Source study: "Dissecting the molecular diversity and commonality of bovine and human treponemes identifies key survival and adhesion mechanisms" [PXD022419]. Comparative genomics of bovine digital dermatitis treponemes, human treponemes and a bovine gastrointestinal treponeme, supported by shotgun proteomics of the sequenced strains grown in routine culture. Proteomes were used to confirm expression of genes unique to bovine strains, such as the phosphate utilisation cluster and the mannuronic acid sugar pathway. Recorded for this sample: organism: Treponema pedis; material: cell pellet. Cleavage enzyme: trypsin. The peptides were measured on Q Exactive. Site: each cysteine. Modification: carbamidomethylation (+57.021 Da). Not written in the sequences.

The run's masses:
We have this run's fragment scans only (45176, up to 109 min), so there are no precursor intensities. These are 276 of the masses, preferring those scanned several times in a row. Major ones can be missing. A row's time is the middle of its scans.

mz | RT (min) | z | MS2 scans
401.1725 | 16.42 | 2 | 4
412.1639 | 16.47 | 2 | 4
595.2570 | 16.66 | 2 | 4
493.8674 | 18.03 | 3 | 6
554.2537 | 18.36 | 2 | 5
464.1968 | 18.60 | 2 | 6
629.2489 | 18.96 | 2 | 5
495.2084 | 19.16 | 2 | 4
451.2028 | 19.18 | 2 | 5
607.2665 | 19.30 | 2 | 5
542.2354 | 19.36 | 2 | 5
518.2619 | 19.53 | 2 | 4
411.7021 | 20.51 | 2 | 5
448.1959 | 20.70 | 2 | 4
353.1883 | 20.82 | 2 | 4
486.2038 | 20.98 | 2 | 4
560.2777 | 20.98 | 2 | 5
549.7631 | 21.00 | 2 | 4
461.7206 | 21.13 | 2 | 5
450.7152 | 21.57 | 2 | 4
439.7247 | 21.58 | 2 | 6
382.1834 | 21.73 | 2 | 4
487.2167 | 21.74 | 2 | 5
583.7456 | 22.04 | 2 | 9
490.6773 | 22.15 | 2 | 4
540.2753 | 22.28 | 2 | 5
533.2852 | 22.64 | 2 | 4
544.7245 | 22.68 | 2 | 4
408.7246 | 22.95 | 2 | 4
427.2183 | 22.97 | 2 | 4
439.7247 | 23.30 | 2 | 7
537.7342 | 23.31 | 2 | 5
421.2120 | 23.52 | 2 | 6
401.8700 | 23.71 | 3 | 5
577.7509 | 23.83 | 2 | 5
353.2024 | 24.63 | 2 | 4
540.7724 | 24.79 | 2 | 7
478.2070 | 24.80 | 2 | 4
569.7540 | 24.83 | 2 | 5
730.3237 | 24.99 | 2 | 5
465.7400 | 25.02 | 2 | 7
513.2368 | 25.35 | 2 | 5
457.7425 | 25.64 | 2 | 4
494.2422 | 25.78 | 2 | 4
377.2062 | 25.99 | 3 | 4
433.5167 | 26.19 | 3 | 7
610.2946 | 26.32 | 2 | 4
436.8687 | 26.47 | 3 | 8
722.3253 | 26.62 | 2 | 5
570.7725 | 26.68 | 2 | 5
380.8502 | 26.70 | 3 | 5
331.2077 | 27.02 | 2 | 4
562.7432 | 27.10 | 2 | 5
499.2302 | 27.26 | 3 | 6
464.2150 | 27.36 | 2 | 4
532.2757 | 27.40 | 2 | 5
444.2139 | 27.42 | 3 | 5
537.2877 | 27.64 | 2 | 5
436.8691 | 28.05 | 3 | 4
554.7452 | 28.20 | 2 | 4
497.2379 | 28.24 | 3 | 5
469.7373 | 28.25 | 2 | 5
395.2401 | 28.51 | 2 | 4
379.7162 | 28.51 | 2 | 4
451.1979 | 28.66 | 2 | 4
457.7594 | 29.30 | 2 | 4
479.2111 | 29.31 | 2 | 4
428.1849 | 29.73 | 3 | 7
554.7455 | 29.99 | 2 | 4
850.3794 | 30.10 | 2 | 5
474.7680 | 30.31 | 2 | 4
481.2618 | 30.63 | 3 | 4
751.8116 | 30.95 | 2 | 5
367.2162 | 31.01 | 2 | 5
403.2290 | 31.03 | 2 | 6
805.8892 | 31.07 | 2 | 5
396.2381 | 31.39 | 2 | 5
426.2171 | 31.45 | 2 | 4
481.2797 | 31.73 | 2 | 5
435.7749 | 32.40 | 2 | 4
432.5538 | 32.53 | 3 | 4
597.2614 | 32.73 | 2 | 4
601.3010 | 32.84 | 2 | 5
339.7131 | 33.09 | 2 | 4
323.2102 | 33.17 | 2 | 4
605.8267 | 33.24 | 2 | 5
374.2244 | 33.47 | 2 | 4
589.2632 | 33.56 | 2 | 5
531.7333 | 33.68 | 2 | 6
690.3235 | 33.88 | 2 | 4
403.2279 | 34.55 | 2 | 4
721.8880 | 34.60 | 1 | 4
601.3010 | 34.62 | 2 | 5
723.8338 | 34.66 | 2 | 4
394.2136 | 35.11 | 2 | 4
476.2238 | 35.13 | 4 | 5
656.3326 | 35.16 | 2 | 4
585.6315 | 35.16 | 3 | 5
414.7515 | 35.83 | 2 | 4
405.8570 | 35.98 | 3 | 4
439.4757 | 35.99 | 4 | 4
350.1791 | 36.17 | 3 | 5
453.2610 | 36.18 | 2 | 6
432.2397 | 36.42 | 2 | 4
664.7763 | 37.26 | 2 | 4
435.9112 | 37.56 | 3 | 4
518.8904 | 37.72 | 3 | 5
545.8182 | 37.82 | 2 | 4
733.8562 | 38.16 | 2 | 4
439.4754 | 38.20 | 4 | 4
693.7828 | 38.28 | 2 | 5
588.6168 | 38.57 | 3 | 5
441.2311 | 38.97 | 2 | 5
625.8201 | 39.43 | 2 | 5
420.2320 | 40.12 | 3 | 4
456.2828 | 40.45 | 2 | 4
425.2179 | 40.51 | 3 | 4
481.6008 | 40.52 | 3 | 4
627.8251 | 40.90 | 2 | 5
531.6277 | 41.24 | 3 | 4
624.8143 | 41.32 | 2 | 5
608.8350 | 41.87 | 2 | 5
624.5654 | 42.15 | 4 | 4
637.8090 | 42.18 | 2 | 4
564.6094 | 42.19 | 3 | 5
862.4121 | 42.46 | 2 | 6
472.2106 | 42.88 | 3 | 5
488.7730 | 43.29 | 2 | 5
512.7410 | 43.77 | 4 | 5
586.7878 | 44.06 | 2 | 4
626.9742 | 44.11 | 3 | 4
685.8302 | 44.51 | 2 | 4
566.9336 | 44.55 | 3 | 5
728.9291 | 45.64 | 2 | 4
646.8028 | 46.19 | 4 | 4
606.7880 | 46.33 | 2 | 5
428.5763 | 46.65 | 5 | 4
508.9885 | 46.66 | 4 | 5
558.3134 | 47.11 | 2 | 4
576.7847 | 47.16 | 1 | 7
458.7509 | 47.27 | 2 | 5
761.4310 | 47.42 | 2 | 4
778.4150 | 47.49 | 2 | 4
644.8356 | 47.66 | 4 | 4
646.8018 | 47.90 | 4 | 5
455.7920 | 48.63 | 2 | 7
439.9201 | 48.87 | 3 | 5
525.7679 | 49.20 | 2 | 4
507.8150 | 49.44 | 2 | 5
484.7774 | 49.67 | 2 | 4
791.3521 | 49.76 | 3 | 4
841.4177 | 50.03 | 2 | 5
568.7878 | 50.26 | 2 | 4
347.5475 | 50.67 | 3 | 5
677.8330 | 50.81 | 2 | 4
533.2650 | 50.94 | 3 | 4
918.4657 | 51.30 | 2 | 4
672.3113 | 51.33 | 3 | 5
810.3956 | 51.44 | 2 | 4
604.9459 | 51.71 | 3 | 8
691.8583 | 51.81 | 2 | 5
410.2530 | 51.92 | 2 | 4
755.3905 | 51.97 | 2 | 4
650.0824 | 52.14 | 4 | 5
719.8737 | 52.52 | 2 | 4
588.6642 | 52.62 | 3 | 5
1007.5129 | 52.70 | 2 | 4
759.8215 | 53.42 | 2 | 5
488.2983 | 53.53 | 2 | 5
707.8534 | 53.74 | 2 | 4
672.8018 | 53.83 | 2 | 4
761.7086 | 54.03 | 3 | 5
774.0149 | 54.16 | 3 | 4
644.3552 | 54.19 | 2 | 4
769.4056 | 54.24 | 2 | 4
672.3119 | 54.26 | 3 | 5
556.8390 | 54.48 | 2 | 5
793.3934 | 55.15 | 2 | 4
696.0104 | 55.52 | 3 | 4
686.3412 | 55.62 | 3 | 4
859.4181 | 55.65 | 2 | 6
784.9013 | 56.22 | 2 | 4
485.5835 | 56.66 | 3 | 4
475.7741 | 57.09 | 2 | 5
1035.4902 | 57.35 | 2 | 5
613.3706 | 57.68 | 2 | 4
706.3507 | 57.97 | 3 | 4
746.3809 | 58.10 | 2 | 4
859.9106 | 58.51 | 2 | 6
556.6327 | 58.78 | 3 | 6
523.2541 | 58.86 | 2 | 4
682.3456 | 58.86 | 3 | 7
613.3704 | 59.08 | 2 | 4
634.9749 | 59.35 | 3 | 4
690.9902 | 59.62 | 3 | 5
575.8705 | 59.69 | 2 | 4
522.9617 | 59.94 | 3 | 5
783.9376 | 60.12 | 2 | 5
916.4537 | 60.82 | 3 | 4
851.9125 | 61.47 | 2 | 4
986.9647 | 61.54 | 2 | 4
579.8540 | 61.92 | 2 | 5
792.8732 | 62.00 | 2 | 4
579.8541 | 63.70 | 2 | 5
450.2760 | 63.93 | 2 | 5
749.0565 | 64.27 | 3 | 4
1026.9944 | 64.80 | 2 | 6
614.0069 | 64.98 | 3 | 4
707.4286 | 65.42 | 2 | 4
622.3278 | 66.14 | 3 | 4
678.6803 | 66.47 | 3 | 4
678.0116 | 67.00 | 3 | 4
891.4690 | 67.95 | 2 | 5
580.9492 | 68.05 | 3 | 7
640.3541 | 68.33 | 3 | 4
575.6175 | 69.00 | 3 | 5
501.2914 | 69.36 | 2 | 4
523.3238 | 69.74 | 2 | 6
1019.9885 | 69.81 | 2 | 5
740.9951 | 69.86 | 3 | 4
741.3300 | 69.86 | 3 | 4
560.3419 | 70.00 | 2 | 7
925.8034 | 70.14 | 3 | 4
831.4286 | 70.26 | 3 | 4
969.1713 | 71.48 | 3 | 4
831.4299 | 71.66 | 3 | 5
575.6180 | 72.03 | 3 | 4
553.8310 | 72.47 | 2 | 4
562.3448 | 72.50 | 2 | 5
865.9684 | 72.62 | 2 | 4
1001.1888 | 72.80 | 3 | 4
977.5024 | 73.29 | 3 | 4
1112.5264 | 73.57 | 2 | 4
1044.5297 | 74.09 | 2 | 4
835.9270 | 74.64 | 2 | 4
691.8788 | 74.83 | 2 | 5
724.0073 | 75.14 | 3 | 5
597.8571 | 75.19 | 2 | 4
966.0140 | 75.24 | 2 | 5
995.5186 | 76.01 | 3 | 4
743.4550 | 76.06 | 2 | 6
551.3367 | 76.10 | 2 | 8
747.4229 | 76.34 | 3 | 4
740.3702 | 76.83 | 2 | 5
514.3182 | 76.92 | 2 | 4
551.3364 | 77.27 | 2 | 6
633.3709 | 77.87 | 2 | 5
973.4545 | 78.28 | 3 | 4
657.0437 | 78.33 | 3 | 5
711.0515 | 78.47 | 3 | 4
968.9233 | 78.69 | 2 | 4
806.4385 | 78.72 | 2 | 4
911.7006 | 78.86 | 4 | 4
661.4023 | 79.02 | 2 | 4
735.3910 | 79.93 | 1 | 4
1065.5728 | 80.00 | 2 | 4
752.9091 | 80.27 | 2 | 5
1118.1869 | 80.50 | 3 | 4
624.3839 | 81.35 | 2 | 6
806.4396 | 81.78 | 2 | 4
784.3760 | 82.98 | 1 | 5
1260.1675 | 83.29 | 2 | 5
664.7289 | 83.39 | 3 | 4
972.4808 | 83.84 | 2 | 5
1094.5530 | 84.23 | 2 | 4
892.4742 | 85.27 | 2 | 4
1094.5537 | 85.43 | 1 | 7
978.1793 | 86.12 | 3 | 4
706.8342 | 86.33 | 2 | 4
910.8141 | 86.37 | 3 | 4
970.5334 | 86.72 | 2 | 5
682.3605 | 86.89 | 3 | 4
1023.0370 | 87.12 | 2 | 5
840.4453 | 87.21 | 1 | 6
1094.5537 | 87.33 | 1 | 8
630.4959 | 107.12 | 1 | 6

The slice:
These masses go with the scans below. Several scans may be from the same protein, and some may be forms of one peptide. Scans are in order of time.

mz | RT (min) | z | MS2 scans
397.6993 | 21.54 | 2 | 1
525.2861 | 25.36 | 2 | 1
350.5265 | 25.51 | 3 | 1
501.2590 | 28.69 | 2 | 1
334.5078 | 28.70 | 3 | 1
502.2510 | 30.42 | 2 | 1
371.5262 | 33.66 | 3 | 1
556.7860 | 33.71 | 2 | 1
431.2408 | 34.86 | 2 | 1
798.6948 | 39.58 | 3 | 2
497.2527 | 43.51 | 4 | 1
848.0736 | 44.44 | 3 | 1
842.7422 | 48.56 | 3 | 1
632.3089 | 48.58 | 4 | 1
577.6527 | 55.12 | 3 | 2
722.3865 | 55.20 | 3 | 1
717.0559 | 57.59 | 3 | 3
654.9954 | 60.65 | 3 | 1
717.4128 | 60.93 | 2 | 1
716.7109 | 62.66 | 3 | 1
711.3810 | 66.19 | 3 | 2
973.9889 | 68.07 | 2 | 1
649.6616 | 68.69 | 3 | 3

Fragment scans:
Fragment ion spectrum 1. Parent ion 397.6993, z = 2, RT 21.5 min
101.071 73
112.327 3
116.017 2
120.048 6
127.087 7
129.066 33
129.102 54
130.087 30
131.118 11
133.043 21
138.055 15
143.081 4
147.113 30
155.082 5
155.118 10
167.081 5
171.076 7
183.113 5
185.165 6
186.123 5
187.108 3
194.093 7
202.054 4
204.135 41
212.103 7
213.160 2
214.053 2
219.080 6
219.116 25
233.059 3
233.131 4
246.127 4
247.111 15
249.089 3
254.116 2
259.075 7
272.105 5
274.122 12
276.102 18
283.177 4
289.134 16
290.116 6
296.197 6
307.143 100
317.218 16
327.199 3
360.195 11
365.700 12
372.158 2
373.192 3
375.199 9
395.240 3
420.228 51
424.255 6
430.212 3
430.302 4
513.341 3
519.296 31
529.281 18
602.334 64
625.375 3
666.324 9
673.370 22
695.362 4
Top hit: GAM[Oxidation]VLCK [near certain, 99%]
Source protein: Serine hydroxymethyltransferase (glyA, S6A353, Treponema pedis)
Assignments:
a2: 101.07
b2: 129.07
y1-H2O: 129.10
y1-NH3: 130.09
immonium C(cam): 133.04
y1: 147.11
int(VL-CO): 185.17
b3-CH4SO: 212.10
int(VL): 213.16
int(AM[Oxidation]): 219.08
int(M[Oxidation]V-CO): 219.12
int(LC-CO): 246.13
int(M[Oxidation]V): 247.11
int(LC): 274.12
b3: 276.10
y2-H2O: 289.13
y2-NH3: 290.12
y2: 307.14
int(M[Oxidation]VL): 360.20
parent-CH4SO 2+: 365.70
int(VLC): 373.19
y3: 420.23
b5-CH4SO: 424.26
y4: 519.30
y5-CH4SO: 602.33
y6-CH4SO: 673.37

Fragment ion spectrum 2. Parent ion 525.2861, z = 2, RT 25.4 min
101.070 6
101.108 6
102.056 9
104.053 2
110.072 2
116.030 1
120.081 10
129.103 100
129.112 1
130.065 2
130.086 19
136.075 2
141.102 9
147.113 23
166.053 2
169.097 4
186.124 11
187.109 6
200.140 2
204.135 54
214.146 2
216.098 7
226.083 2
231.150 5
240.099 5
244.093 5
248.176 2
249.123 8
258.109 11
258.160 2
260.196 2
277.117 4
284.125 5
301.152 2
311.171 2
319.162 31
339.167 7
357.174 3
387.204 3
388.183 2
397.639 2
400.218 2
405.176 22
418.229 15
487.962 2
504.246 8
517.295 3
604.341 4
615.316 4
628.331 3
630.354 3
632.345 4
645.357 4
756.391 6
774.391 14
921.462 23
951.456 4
Top hit: KFEQVVDGK [near certain, 99%]
Source protein: Serine hydroxymethyltransferase (glyA, S6A353, Treponema pedis)
Assignments:
immonium Q: 101.07
a1: 101.11
immonium E: 102.06
immonium F: 120.08
y1-H2O: 129.10
y1-NH3: 130.09
y1: 147.11
y2-H2O: 186.12
y2-NH3: 187.11
y2: 204.14
int(EQ-H2O): 240.10
a2: 248.18
int(FE-CO): 249.12
int(EQ): 258.11
b2-H2O: 258.16
int(FE): 277.12
y3-H2O: 301.15
y3: 319.16
b3-H2O: 387.20
b3-NH3: 388.18
y4-H2O: 400.22
int(FEQ): 405.18
y4: 418.23
int(FEQV): 504.25
y5: 517.30
b5-NH3: 615.32
y6-NH3: 628.33
b5: 632.35
y6: 645.36
y7-H2O: 756.39
y7: 774.39
y8: 921.46

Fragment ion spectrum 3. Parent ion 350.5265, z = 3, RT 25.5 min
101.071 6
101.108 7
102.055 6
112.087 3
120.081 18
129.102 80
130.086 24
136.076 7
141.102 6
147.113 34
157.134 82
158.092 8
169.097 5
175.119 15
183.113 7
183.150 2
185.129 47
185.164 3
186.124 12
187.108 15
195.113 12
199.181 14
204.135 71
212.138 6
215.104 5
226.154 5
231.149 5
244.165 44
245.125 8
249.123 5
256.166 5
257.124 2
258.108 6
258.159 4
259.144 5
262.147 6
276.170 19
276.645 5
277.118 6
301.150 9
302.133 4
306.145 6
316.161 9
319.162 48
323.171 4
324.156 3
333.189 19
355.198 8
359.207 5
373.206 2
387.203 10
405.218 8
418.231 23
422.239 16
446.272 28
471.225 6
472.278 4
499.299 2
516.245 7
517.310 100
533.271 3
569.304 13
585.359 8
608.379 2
Same neutral mass as scan 2, at another charge and at about the same time. Shared peaks include that scan's y1, y2, y3 and y4.
Top hit: KFEQVVDGK [near certain, 99%]
Source protein: Serine hydroxymethyltransferase (glyA, S6A353, Treponema pedis)
Assignments:
immonium Q: 101.07
a1: 101.11
immonium E: 102.06
immonium F: 120.08
y1-H2O: 129.10
y1-NH3: 130.09
y1: 147.11
y2-H2O: 186.12
y2-NH3: 187.11
y2: 204.14
b2-H2O: 258.16
b2-NH3: 259.14
b2: 276.17
y3-H2O: 301.15
y3-NH3: 302.13
y3: 319.16
b3-H2O: 387.20
b3: 405.22
y4: 418.23
b4-NH3: 516.25
b4: 533.27

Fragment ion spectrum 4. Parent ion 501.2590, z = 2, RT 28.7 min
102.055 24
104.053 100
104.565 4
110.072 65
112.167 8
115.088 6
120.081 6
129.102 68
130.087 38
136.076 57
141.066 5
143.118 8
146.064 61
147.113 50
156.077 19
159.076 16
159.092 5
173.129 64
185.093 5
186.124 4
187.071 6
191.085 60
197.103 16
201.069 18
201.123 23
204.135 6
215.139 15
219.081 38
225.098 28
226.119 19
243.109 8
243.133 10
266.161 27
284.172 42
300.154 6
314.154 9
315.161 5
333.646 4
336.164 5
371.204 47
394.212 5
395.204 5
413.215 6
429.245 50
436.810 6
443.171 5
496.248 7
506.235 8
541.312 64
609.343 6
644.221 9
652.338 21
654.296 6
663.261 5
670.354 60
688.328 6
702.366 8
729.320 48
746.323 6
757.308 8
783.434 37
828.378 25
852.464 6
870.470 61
Top hit: MSLEGLSHK [near certain, 99%]
Source protein: Serine hydroxymethyltransferase (glyA, S6A353, Treponema pedis)
Assignments:
immonium E: 102.06
immonium M: 104.05
immonium H: 110.07
y1-H2O: 129.10
y1-NH3: 130.09
y1: 147.11
int(EG-CO): 159.08
int(SL-CO): 173.13
int(EG): 187.07
a2: 191.09
int(SH-CO): 197.10
b2-H2O: 201.07
int(SL): 201.12
int(LE-CO): 215.14
b2: 219.08
int(SH): 225.10
int(LE): 243.13
y2-H2O: 266.16
y2: 284.17
int(LEG): 300.15
b3-H2O: 314.15
y3: 371.20
int(GLSH): 395.20
y5: 541.31
y6-H2O: 652.34
y6: 670.35
y7: 783.43
y8-H2O: 852.46
y8: 870.47

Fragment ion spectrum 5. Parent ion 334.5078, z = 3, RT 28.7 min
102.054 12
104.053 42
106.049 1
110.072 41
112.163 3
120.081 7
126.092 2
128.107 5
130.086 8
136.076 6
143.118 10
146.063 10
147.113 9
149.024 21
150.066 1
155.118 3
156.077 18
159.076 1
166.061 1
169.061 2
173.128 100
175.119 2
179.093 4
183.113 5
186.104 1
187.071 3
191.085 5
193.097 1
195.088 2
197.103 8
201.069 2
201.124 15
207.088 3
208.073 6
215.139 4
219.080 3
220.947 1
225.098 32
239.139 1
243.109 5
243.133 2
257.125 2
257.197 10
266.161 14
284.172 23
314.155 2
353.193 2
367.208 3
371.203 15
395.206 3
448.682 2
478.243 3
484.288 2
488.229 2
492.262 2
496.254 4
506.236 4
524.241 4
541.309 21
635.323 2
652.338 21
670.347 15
The same neutral mass as scan 4, at another charge and at about the same time. The peaks in common include that scan's b2, y1, y2, y3, y5 and y6.
Top hit: MSLEGLSHK [near certain, 99%]
Source protein: Serine hydroxymethyltransferase (glyA, S6A353, Treponema pedis)
Assignments:
immonium E: 102.05
immonium M: 104.05
immonium H: 110.07
y1-NH3: 130.09
y1: 147.11
y3 2+: 186.10
a2: 191.09
b2-H2O: 201.07
b2: 219.08
y2-H2O: 266.16
y2: 284.17
b3-H2O: 314.16
y3-H2O: 353.19
y3: 371.20
int(GLSH): 395.21
y4: 484.29
y5: 541.31
y6-H2O: 652.34
y6: 670.35

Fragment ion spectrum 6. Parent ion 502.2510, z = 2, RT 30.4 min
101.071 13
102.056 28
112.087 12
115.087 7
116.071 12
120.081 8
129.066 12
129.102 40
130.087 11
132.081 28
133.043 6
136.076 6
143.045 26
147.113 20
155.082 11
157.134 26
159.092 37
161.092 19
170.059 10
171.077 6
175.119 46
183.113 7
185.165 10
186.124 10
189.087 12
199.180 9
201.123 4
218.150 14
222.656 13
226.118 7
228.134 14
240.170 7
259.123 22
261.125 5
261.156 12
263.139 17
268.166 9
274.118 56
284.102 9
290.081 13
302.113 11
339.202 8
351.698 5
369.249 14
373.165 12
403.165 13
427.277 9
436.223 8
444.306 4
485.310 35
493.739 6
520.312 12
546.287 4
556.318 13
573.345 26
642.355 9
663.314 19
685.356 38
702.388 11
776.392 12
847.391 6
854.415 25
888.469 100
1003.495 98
Top hit: DWEELRR [near certain, 98%]
Source protein: Serine hydroxymethyltransferase (glyA, S6A353, Treponema pedis)
Assignments:
immonium E: 102.06
immonium R-NH3: 112.09
immonium W: 159.09
y1: 175.12
a2: 274.12
b2-H2O: 284.10
b2: 302.11
y5 2+: 351.70
a3: 403.17
y3-NH3: 427.28
y6-NH3 2+: 436.22
y3: 444.31
parent-NH3 2+: 493.74
y4-NH3: 556.32
y4: 573.35
y5-NH3: 685.36
y5: 702.39
y6: 888.47
parent: 1003.50

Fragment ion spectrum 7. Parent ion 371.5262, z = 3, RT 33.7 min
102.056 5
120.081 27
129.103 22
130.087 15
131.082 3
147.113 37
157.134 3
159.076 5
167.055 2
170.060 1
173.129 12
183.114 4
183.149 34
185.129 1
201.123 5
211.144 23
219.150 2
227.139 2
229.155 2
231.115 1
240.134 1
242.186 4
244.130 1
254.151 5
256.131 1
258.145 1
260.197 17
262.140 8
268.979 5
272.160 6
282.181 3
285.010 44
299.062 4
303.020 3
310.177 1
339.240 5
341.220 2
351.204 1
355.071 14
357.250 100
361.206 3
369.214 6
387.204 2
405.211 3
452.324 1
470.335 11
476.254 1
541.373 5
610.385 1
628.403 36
Top hit: KEFAEFVDK [near certain, 99%]
Source protein: Serine hydroxymethyltransferase (glyA, S6A353, Treponema pedis)
Assignments:
immonium E: 102.06
immonium F: 120.08
y1-H2O: 129.10
y1-NH3: 130.09
y1: 147.11
b2-H2O: 240.13
y2-H2O: 244.13
b2: 258.15
y2: 262.14
y3: 361.21
b3-H2O: 387.20
b3: 405.21
b4: 476.25

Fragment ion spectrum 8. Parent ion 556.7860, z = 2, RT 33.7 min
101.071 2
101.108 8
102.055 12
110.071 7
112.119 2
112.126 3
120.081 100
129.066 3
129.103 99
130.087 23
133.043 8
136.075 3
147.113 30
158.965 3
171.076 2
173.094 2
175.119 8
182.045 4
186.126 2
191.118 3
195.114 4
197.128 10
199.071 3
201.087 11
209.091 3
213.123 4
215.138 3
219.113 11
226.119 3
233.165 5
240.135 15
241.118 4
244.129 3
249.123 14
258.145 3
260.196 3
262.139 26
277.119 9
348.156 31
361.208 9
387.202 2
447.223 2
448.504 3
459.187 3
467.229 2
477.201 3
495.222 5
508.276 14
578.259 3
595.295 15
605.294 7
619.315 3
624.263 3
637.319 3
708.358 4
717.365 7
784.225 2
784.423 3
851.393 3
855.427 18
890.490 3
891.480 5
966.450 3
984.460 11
Same neutral mass as scan 7, at another charge and at about the same time. The peaks in common include scan 7's b2, y1, y2 and y3.
Top hit: KEFAEFVDK [near certain, 99%]
Source protein: Serine hydroxymethyltransferase (glyA, S6A353, Treponema pedis)
Assignments:
a1: 101.11
immonium E: 102.06
immonium F: 120.08
y1-H2O: 129.10
y1-NH3: 130.09
y1: 147.11
int(AE-CO): 173.09
int(FA-CO): 191.12
int(AE): 201.09
int(FA): 219.11
b2-H2O: 240.14
b2-NH3: 241.12
y2-H2O: 244.13
int(EF-CO): 249.12
b2: 258.15
y2: 262.14
int(EF): 277.12
int(EFA): 348.16
y3: 361.21
b3-H2O: 387.20
int(AEFV): 447.22
int(EFAE): 477.20
int(FAEF): 495.22
y4: 508.28
b5: 605.29
y5: 637.32
y6: 708.36
y7: 855.43
b8: 966.45
y8: 984.46

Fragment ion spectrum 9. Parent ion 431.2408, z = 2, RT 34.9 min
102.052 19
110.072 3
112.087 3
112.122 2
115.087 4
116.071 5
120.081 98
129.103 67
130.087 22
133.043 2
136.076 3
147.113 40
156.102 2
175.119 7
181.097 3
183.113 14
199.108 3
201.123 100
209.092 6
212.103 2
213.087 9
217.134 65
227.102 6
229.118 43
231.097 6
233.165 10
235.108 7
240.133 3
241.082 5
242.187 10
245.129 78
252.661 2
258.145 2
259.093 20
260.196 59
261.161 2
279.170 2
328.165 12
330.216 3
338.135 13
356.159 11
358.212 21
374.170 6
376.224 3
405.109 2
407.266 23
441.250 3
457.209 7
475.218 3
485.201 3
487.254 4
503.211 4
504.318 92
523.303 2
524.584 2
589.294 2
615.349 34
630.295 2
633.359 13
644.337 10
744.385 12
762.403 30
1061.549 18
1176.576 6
Top hit: VEEPFLK [near certain, 99%]
Source protein: Serine hydroxymethyltransferase (glyA, S6A353, Treponema pedis)
Assignments:
immonium F: 120.08
y1-H2O: 129.10
y1-NH3: 130.09
y1: 147.11
int(EP-CO): 199.11
a2: 201.12
int(EP-H2O): 209.09
int(PF-CO): 217.13
int(EP): 227.10
b2: 229.12
int(EE-CO): 231.10
int(FL-CO): 233.17
int(EE-H2O): 241.08
y2-H2O: 242.19
int(PF): 245.13
y4 2+: 252.66
int(EE): 259.09
y2: 260.20
int(FL): 261.16
int(EPF-H2O): 356.16
int(PFL): 358.21
int(EPF): 374.17
y3: 407.27
int(EPFL): 487.25
int(EEPF): 503.21
y4: 504.32
y5-H2O: 615.35
y5: 633.36
y6-H2O: 744.39
y6: 762.40

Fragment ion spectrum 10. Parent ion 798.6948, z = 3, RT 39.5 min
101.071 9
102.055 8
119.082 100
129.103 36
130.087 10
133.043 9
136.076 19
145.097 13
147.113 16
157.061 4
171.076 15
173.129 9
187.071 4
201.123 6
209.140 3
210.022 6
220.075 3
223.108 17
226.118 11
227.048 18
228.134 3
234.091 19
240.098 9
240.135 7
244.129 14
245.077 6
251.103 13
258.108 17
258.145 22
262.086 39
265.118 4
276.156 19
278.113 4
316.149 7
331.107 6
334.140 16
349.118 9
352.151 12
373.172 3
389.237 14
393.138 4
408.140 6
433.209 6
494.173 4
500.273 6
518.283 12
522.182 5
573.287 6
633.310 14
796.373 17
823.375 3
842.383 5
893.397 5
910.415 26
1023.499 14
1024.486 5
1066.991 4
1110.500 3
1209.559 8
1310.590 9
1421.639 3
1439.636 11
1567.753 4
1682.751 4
Top hit: TCSYTVDKETGELNYDEIEK [near certain, 99%]
Source protein: Serine hydroxymethyltransferase (glyA, S6A353, Treponema pedis)
Assignments:
immonium E: 102.06
y1-H2O: 129.10
y1-NH3: 130.09
immonium C(cam): 133.04
immonium Y: 136.08
y1: 147.11
int(TV-CO): 173.13
int(GE): 187.07
int(TV): 201.12
int(SY-CO): 223.11
int(LN): 228.13
a2: 234.09
int(DK): 244.13
int(DE): 245.08
int(SY): 251.10
y2-H2O: 258.15
b2: 262.09
int(YT): 265.12
y2: 276.16
int(NY): 278.11
int(TVD): 316.15
b3-H2O: 331.11
int(SYT-H2O): 334.14
b3: 349.12
int(SYT): 352.15
int(DKE): 373.17
y3: 389.24
int(NYD): 393.14
int(YDE): 408.14
b4-H2O: 494.17
y4-H2O: 500.27
y4: 518.28
int(NYDE): 522.18
y5: 633.31
y6: 796.37
y7-NH3: 893.40
y7: 910.42
y8: 1023.50
y18 2+: 1066.99
y10: 1209.56
y12-H2O: 1421.64
y13: 1567.75

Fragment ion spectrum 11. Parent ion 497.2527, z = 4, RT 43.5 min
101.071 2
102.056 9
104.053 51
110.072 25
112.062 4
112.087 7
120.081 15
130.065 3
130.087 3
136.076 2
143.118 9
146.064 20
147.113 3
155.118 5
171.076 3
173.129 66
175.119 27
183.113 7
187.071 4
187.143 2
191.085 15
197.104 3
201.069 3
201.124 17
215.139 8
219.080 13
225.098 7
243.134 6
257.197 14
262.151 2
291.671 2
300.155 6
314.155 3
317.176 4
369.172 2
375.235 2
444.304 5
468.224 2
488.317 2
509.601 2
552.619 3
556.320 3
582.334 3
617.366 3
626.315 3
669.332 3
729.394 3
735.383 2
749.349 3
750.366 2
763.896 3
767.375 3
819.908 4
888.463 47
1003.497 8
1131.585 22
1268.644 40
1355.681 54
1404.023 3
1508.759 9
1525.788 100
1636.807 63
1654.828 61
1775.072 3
Relative to scan 6, the neutral mass is about 982.49 Da heavier. Shared peaks include scan 6's y1, y3 and y6.
Top hit: MSLEGLSHKDWEELRR [near certain, 99%]
Source protein: Serine hydroxymethyltransferase (glyA, S6A353, Treponema pedis)
Assignments:
immonium E: 102.06
immonium M: 104.05
immonium H: 110.07
immonium R-NH3: 112.09
int(SL-CO): 173.13
y1: 175.12
int(SL-H2O): 183.11
int(EG): 187.07
a2: 191.09
int(SH-CO): 197.10
b2-H2O: 201.07
int(SL): 201.12
int(LE-CO): 215.14
b2: 219.08
int(SH): 225.10
int(LE): 243.13
int(LEG): 300.16
b3-H2O: 314.16
y3: 444.30
int(SHKD): 468.22
y4-NH3: 556.32
y9-NH3 2+: 626.32
y6: 888.46
y7: 1003.50
y8: 1131.59
y9: 1268.64
y10: 1355.68
y12-NH3: 1508.76
y12: 1525.79
y13-H2O: 1636.81
y13: 1654.83

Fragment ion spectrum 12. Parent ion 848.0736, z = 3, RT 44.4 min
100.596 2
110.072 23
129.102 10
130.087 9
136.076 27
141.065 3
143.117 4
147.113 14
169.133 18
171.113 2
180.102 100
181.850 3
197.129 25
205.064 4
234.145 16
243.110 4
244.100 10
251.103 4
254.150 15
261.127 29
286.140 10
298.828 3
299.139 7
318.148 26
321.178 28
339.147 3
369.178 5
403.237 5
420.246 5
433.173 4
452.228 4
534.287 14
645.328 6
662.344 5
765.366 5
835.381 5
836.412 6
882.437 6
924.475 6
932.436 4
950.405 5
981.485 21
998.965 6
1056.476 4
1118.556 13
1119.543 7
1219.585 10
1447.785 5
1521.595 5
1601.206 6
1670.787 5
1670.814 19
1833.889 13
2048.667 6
Top hit: LM[Oxidation]GLDYYSGGHLTHGYVQNVSSK [near certain, 99%]
Source protein: Serine hydroxymethyltransferase (glyA, S6A353, Treponema pedis)
Assignments:
immonium H: 110.07
y1-H2O: 129.10
y1-NH3: 130.09
immonium Y: 136.08
int(GL-CO): 143.12
y1: 147.11
int(GL): 171.11
b2-CH4SO: 197.13
int(M[Oxidation]G): 205.06
y2: 234.15
int(QN): 243.11
int(YS): 251.10
b3-CH4SO: 254.15
b2: 261.13
int(GLD): 286.14
b3: 318.15
y3: 321.18
y4: 420.25
int(M[Oxidation]GLD): 433.17
y5: 534.29
y6-NH3: 645.33
y6: 662.34
y8: 924.48
y9: 981.49
y18 2+: 998.97
y19 2+: 1056.48
y10: 1118.56
y11: 1219.59
y16: 1670.81
y17: 1833.89

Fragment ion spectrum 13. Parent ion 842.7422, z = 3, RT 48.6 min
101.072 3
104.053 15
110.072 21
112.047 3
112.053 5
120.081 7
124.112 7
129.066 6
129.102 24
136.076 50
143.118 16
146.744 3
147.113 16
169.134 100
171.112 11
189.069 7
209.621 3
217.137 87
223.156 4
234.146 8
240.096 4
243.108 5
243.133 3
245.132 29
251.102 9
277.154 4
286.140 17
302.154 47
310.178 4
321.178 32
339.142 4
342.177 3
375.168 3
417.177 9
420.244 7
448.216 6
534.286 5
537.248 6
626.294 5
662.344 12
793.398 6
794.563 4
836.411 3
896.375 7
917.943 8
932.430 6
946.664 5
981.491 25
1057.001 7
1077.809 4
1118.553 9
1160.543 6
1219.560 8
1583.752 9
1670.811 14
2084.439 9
Against scan 12, the neutral mass is about 15.99 Da lighter. The peaks in common include scan 12's y2, y3, y4, y5, y6, y9, y10 and y16. Moved by the same mass: that scan's b2 to 245.13, b3 to 302.15.
Top hit: LMGLDYYSGGHLTHGYVQNVSSK [near certain, 99%]
Source protein: Serine hydroxymethyltransferase (glyA, S6A353, Treponema pedis)
Assignments:
immonium Q: 101.07
immonium M: 104.05
immonium H: 110.07
y1-H2O: 129.10
immonium Y: 136.08
int(GL-CO): 143.12
y1: 147.11
int(GL): 171.11
int(MG): 189.07
a2: 217.14
y2: 234.15
int(QN): 243.11
b2: 245.13
int(YS): 251.10
int(GLD): 286.14
b3: 302.15
y3: 321.18
int(SGGH): 339.14
int(VQN): 342.18
int(MGLD): 417.18
y4: 420.24
int(GYVQ): 448.22
y5: 534.29
y6: 662.34
y9: 981.49
y10: 1118.55
y16: 1670.81

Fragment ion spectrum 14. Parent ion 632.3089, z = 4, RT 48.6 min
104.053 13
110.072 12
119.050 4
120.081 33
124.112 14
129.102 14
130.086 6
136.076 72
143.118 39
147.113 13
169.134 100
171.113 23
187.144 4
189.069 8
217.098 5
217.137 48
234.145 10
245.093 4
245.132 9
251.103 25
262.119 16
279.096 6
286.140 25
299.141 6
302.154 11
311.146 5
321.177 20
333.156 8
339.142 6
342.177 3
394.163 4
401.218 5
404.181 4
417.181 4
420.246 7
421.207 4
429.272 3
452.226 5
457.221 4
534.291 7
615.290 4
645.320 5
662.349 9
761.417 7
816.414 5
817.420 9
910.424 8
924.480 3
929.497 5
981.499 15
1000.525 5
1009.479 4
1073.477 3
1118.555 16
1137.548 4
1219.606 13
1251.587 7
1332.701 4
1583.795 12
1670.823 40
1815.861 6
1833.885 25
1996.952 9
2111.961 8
Same neutral mass as scan 13, in a different charge state and at about the same time. Recurring here: scan 13's y2, y3, y4, y5, y6, y9, y10 and y16.
Top hit: LMGLDYYSGGHLTHGYVQNVSSK [near certain, 99%]
Source protein: Serine hydroxymethyltransferase (glyA, S6A353, Treponema pedis)
Assignments:
immonium M: 104.05
immonium H: 110.07
y1-H2O: 129.10
y1-NH3: 130.09
immonium Y: 136.08
int(GL-CO): 143.12
y1: 147.11
int(GL): 171.11
int(MG): 189.07
a2: 217.14
y2: 234.15
b2: 245.13
int(YS): 251.10
int(DY): 279.10
int(GLD): 286.14
b3: 302.15
y3: 321.18
int(SGGH): 339.14
int(VQN): 342.18
int(MGLD): 417.18
y4: 420.25
int(HGYV): 457.22
y5: 534.29
y6-NH3: 645.32
y6: 662.35
y7: 761.42
y8: 924.48
y9: 981.50
y10: 1118.56
y11: 1219.61
y12: 1332.70
y15: 1583.80
y16: 1670.82
y17: 1833.89
y18: 1996.95

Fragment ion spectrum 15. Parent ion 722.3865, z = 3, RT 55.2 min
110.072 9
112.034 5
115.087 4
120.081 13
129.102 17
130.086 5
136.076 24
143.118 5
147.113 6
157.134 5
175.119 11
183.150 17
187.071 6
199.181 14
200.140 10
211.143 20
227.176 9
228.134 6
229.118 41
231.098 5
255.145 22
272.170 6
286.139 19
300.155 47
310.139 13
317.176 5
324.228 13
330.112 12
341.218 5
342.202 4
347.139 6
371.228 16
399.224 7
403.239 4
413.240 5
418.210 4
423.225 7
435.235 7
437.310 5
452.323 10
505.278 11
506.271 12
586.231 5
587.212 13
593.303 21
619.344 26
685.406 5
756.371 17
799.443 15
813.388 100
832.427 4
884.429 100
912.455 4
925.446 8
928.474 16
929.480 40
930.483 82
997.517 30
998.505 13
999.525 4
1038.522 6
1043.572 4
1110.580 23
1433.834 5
Top hit: QAM[Oxidation]QEKPLILLAGYSAYPR [near certain, 99%]
Source protein: Serine hydroxymethyltransferase (glyA, S6A353, Treponema pedis)
Assignments:
immonium Y: 136.08
y1: 175.12
int(PL-CO): 183.15
int(LI-CO): 199.18
int(PL): 211.14
int(LI): 227.18
y2-NH3: 255.15
y2: 272.17
int(PLI): 324.23
b3-NH3: 330.11
b3: 347.14
y3-NH3: 418.21
y3: 435.24
int(PLIL): 437.31
int(KPLI): 452.32
y4: 506.27
b5-H2O: 586.23
b5-NH3: 587.21
y5: 593.30
y6: 756.37
y7: 813.39
y8: 884.43
b8-NH3: 925.45
y9: 997.52
b9-NH3: 1038.52
y10: 1110.58
y13: 1433.83

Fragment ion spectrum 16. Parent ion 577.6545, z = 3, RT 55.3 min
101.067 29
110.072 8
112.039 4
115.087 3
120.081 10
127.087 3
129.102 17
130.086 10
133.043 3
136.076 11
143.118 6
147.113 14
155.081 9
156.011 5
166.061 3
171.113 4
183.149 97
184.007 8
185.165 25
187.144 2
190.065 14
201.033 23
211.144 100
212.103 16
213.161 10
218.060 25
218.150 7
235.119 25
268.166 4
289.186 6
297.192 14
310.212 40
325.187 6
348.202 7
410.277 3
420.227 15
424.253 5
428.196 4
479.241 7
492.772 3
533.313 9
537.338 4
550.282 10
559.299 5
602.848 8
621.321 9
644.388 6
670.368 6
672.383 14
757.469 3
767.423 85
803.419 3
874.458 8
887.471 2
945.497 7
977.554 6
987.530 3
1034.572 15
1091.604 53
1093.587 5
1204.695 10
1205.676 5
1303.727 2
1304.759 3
Top hit: GCPLVIGGPLPHIMAAK [near certain, 99%]
Source protein: Serine hydroxymethyltransferase (glyA, S6A353, Treponema pedis)
Assignments:
y2-NH3 2+: 101.07
immonium H: 110.07
y1-H2O: 129.10
y1-NH3: 130.09
immonium C(cam): 133.04
y1: 147.11
a2: 190.07
int(GGP): 212.10
b2: 218.06
y2: 218.15
int(GPL): 268.17
y3: 289.19
int(PLV): 310.21
int(IGGP): 325.19
int(LPH): 348.20
y4: 420.23
b4: 428.20
int(PHIM): 479.24
y5: 533.31
int(PLVIGG): 537.34
int(PHIMA): 550.28
y12 2+: 602.85
int(PHIMAA): 621.32
y6: 670.37
y7: 767.42
y9: 977.55
y10: 1034.57
y11: 1091.60
y12: 1204.70

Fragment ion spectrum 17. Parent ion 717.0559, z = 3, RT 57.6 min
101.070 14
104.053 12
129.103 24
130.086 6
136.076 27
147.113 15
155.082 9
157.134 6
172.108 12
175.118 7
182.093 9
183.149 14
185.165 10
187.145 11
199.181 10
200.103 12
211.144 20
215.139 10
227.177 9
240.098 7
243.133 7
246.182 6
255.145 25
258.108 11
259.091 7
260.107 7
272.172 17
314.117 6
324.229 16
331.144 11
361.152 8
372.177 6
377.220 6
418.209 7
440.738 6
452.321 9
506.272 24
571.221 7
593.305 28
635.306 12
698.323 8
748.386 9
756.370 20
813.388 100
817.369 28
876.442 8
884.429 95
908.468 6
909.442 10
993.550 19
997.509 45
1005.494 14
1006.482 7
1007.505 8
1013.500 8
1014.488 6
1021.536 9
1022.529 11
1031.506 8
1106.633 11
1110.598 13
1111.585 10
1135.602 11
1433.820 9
Relative to scan 15, the neutral mass is about 15.99 Da lighter. Shared peaks include scan 15's y2, y4, y5, y6, y8, y9, y10 and y13. Moved by the same mass: scan 15's b3 to 331.14.
Top hit: QAMQEKPLILLAGYSAYPR [near certain, 99%]
Source protein: Serine hydroxymethyltransferase (glyA, S6A353, Treponema pedis)
Assignments:
a1: 101.07
immonium M: 104.05
immonium Y: 136.08
a2: 172.11
y1: 175.12
b2-H2O: 182.09
int(PL-CO): 183.15
int(LI-CO): 199.18
b2: 200.10
int(PL): 211.14
int(LI): 227.18
int(QE-H2O): 240.10
y2-NH3: 255.15
int(QE): 258.11
int(MQ): 260.11
y2: 272.17
b3-NH3: 314.12
int(PLI): 324.23
b3: 331.14
y3-NH3: 418.21
int(KPLI): 452.32
y4: 506.27
b5-NH3: 571.22
y5: 593.31
b6-H2O: 698.32
y6: 756.37
b7: 813.39
y8: 884.43
b8-H2O: 908.47
b8-NH3: 909.44
y9: 997.51
b9-NH3: 1022.53
y10: 1110.60
y13: 1433.82
Likely also present: KDSVTGNDLTIEQIEEMVK (3+, m/z 717.03): y1 147.11, y2 246.18, y3 377.22, y5 635.31, b8 817.37, y8 1005.49, b10 1031.51

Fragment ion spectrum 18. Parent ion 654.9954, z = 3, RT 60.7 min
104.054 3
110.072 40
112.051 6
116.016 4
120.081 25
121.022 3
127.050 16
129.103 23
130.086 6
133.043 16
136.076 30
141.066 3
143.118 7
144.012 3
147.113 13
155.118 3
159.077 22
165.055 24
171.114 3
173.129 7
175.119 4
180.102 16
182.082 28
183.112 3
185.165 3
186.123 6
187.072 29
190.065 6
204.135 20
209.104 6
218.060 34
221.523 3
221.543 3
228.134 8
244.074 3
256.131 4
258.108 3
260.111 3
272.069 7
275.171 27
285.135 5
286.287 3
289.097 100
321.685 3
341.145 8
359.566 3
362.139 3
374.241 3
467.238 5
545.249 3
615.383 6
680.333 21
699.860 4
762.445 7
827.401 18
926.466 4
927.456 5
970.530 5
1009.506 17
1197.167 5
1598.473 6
Top hit: CGAVLMVDM[Oxidation]AHFAGLVAGK [toss-up, 50%]; alternatively CGAVLM[Oxidation]VDMAHFAGLVAGK [toss-up, 50%]
Source protein: Serine hydroxymethyltransferase (glyA, S6A353, Treponema pedis)
Assignments, taking the likeliest candidate:
immonium M: 104.05
immonium H: 110.07
immonium F: 120.08
y1-H2O: 129.10
y1-NH3: 130.09
a1: 133.04
int(AV-CO): 143.12
y1: 147.11
int(AV): 171.11
y2-H2O: 186.12
a2: 190.07
y2: 204.14
int(AH): 209.10
b2: 218.06
int(GAV): 228.13
y3: 275.17
int(HF): 285.14
b3: 289.10
int(VDM[Oxidation]): 362.14
y4: 374.24
y7: 615.38
y8: 762.45

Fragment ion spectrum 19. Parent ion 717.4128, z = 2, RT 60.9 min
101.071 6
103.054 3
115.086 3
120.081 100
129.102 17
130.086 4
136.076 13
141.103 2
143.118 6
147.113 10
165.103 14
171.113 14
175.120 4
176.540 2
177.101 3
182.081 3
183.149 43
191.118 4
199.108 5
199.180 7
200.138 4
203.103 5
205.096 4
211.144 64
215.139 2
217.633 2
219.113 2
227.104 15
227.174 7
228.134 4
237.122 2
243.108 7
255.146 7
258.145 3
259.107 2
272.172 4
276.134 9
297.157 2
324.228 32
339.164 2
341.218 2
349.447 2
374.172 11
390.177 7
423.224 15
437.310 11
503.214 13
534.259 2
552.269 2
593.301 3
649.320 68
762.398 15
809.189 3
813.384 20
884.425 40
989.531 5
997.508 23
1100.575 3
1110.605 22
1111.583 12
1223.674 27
Against scan 17, this peptide measures about 715.33 Da lighter. The peaks in common include that scan's y1, y2, y5, y8, y9 and y10.
Top hit: PLILLAGYSAYPR [near certain, 99%]
Source protein: Serine hydroxymethyltransferase (glyA, S6A353, Treponema pedis)
Assignments:
immonium Y: 136.08
y1: 175.12
a2: 183.15
int(LI-CO): 199.18
b2: 211.14
int(LI): 227.17
y2-NH3: 255.15
y2: 272.17
b3: 324.23
b4: 437.31
y5: 593.30
y7: 813.38
y8: 884.43
y9: 997.51
y10: 1110.61
y11: 1223.67

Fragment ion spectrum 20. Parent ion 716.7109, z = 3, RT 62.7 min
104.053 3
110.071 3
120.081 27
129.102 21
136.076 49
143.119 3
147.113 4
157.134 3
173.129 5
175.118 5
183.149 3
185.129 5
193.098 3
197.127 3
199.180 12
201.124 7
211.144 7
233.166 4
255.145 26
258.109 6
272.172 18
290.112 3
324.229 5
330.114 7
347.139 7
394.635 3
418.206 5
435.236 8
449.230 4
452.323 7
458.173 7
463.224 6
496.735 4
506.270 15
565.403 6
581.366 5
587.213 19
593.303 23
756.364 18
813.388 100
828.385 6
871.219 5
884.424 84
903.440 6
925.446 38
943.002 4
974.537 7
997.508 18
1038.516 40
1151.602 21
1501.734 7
Relative to scan 15, this peptide measures about 17.03 Da lighter. The peaks in common include that scan's y2, y3, y4, y5, y6, y7, y8 and y9. Moved by the same mass: that scan's b3 to 330.11.
Top hit: [Gln->pyro-Glu]-QAM[Oxidation]QEKPLILLAGYSAYPR [near certain, 99%]
Source protein: Serine hydroxymethyltransferase (glyA, S6A353, Treponema pedis)
Assignments:
immonium M: 104.05
immonium Y: 136.08
int(LA-CO): 157.13
y1: 175.12
int(PL-CO): 183.15
int(LA): 185.13
int(PL): 211.14
y2-NH3: 255.15
int(QE): 258.11
y2: 272.17
int(PLI): 324.23
b3: 330.11
int(AM[Oxidation]Q): 347.14
y3-NH3: 418.21
y3: 435.24
int(KPLI): 452.32
b4: 458.17
b8 2+: 463.22
y4: 506.27
b5: 587.21
y5: 593.30
y6: 756.36
y7: 813.39
y8: 884.42
b8: 925.45
y9: 997.51
b9: 1038.52
b10: 1151.60

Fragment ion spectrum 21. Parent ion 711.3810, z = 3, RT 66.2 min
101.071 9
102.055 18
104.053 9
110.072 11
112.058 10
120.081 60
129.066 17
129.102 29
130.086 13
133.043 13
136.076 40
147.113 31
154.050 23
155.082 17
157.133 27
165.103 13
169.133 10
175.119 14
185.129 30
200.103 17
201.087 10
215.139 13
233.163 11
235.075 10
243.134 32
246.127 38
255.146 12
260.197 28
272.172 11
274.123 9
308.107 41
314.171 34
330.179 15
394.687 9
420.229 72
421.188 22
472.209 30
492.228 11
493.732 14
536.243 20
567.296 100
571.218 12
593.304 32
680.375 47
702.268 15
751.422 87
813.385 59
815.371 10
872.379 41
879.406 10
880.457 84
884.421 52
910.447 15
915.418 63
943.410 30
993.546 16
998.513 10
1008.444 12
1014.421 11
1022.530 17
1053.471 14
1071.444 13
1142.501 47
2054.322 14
Relative to scan 20, this peptide measures about 15.99 Da lighter. The peaks in common include scan 20's y1, y2, y5, y7 and y8. Moved by the same mass: scan 20's b5 to 571.22, b9 to 1022.53.
Top hit: [Gln->pyro-Glu]-QAMQEKPLILLAGYSAYPR [very likely, 90%]
Source protein: Serine hydroxymethyltransferase (glyA, S6A353, Treponema pedis)
Assignments:
immonium Q: 101.07
immonium E: 102.06
immonium M: 104.05
immonium Y: 136.08
a2: 155.08
y1: 175.12
y2-NH3: 255.15
y2: 272.17
b5: 571.22
y5: 593.30
b13-NH3 2+: 680.38
y7: 813.39
y8: 884.42
b9: 1022.53
Likely also present: SM[Oxidation]IGHCLGAAGALEAIFCIK (3+, m/z 712.35): y1 147.11, b2 235.08, y2 260.20, y3 420.23, y4 567.30, b6 702.27, y6 751.42, b8 872.38, y7 880.46, b9 943.41, y8 993.55, b12 1142.50

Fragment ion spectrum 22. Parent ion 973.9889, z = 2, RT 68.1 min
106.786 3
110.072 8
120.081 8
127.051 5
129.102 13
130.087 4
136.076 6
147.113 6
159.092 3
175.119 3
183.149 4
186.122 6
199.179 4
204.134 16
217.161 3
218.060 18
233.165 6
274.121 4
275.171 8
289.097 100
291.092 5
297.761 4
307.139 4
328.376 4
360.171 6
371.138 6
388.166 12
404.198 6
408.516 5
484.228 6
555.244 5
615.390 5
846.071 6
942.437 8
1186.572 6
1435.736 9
Top hit: CGAVLMVDMAHFAGLVAGK [very likely, 90%]
Source protein: Serine hydroxymethyltransferase (glyA, S6A353, Treponema pedis)
Assignments:
immonium H: 110.07
immonium F: 120.08
y1-H2O: 129.10
y1-NH3: 130.09
y1: 147.11
y2-H2O: 186.12
y2: 204.13
b2: 218.06
y3: 275.17
b3: 289.10
a4: 360.17
b4: 388.17

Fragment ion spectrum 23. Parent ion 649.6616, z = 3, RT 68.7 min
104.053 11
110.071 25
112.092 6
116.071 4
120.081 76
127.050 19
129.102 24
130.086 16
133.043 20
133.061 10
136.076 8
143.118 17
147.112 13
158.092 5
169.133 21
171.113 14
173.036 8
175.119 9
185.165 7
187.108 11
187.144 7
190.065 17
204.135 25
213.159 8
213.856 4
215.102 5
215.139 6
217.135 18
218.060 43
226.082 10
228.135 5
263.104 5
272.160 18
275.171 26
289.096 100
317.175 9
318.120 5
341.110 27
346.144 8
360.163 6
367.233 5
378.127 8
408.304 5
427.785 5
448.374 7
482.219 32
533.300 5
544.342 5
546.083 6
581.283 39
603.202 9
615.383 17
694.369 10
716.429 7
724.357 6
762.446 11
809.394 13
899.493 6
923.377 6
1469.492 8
The same neutral mass as scan 22, in a different charge state. Shared peaks include that scan's b2, b3, y1, y2 and y3.
Top hit: CGAVLMVDMAHFAGLVAGK [near certain, 99%]
Source protein: Serine hydroxymethyltransferase (glyA, S6A353, Treponema pedis)
Assignments:
immonium M: 104.05
immonium H: 110.07
immonium F: 120.08
y1-H2O: 129.10
y1-NH3: 130.09
a1: 133.04
int(AV-CO): 143.12
y1: 147.11
int(AV): 171.11
int(VL-CO): 185.17
y2-NH3: 187.11
a2: 190.07
y2: 204.14
int(VL): 213.16
int(VD): 215.10
b2: 218.06
int(GAV): 228.14
y3: 275.17
b3: 289.10
int(MVD): 346.14
y6: 544.34
y7: 615.38
y8: 762.45
y9: 899.49

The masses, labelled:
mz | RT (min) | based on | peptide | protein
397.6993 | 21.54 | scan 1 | GAM[Oxidation]VLCK | glyA
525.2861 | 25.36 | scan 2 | KFEQVVDGK | glyA
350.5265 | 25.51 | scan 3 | KFEQVVDGK | glyA
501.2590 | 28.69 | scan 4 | MSLEGLSHK | glyA
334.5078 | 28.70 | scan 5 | MSLEGLSHK | glyA
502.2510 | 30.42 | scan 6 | DWEELRR | glyA
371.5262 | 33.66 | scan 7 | KEFAEFVDK | glyA
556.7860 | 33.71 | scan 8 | KEFAEFVDK | glyA
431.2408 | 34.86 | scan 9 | VEEPFLK | glyA
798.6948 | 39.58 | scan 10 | TCSYTVDKETGELNYDEIEK | glyA
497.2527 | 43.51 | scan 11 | MSLEGLSHKDWEELRR | glyA
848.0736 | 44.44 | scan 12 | LM[Oxidation]GLDYYSGGHLTHGYVQNVSSK | glyA
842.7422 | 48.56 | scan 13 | LMGLDYYSGGHLTHGYVQNVSSK | glyA
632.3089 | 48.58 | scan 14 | LMGLDYYSGGHLTHGYVQNVSSK | glyA
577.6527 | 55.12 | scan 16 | GCPLVIGGPLPHIMAAK | glyA
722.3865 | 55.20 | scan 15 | QAM[Oxidation]QEKPLILLAGYSAYPR | glyA
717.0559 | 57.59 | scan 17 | QAMQEKPLILLAGYSAYPR | glyA
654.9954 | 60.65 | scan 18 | CGAVLMVDM[Oxidation]AHFAGLVAGK (site uncertain) | glyA
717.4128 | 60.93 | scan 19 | PLILLAGYSAYPR | glyA
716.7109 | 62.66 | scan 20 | [Gln->pyro-Glu]-QAM[Oxidation]QEKPLILLAGYSAYPR | glyA
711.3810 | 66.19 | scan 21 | [Gln->pyro-Glu]-QAMQEKPLILLAGYSAYPR | glyA
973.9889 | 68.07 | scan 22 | CGAVLMVDMAHFAGLVAGK | glyA
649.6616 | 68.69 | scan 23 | CGAVLMVDMAHFAGLVAGK | glyA

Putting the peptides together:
- Scans 1, 2, 3, 4, 5, 6, 7, 8, 9, 10, 11, 12, 13, 14, 15, 16, 17, 18, 19, 20, 21, 22 and 23: 13 peptides of Serine hydroxymethyltransferase (glyA, S6A353, Treponema pedis). These scans cover residues 136-151, 155-170, 177-199, 203-241, 255-273 and 301-333 of its 506 residues.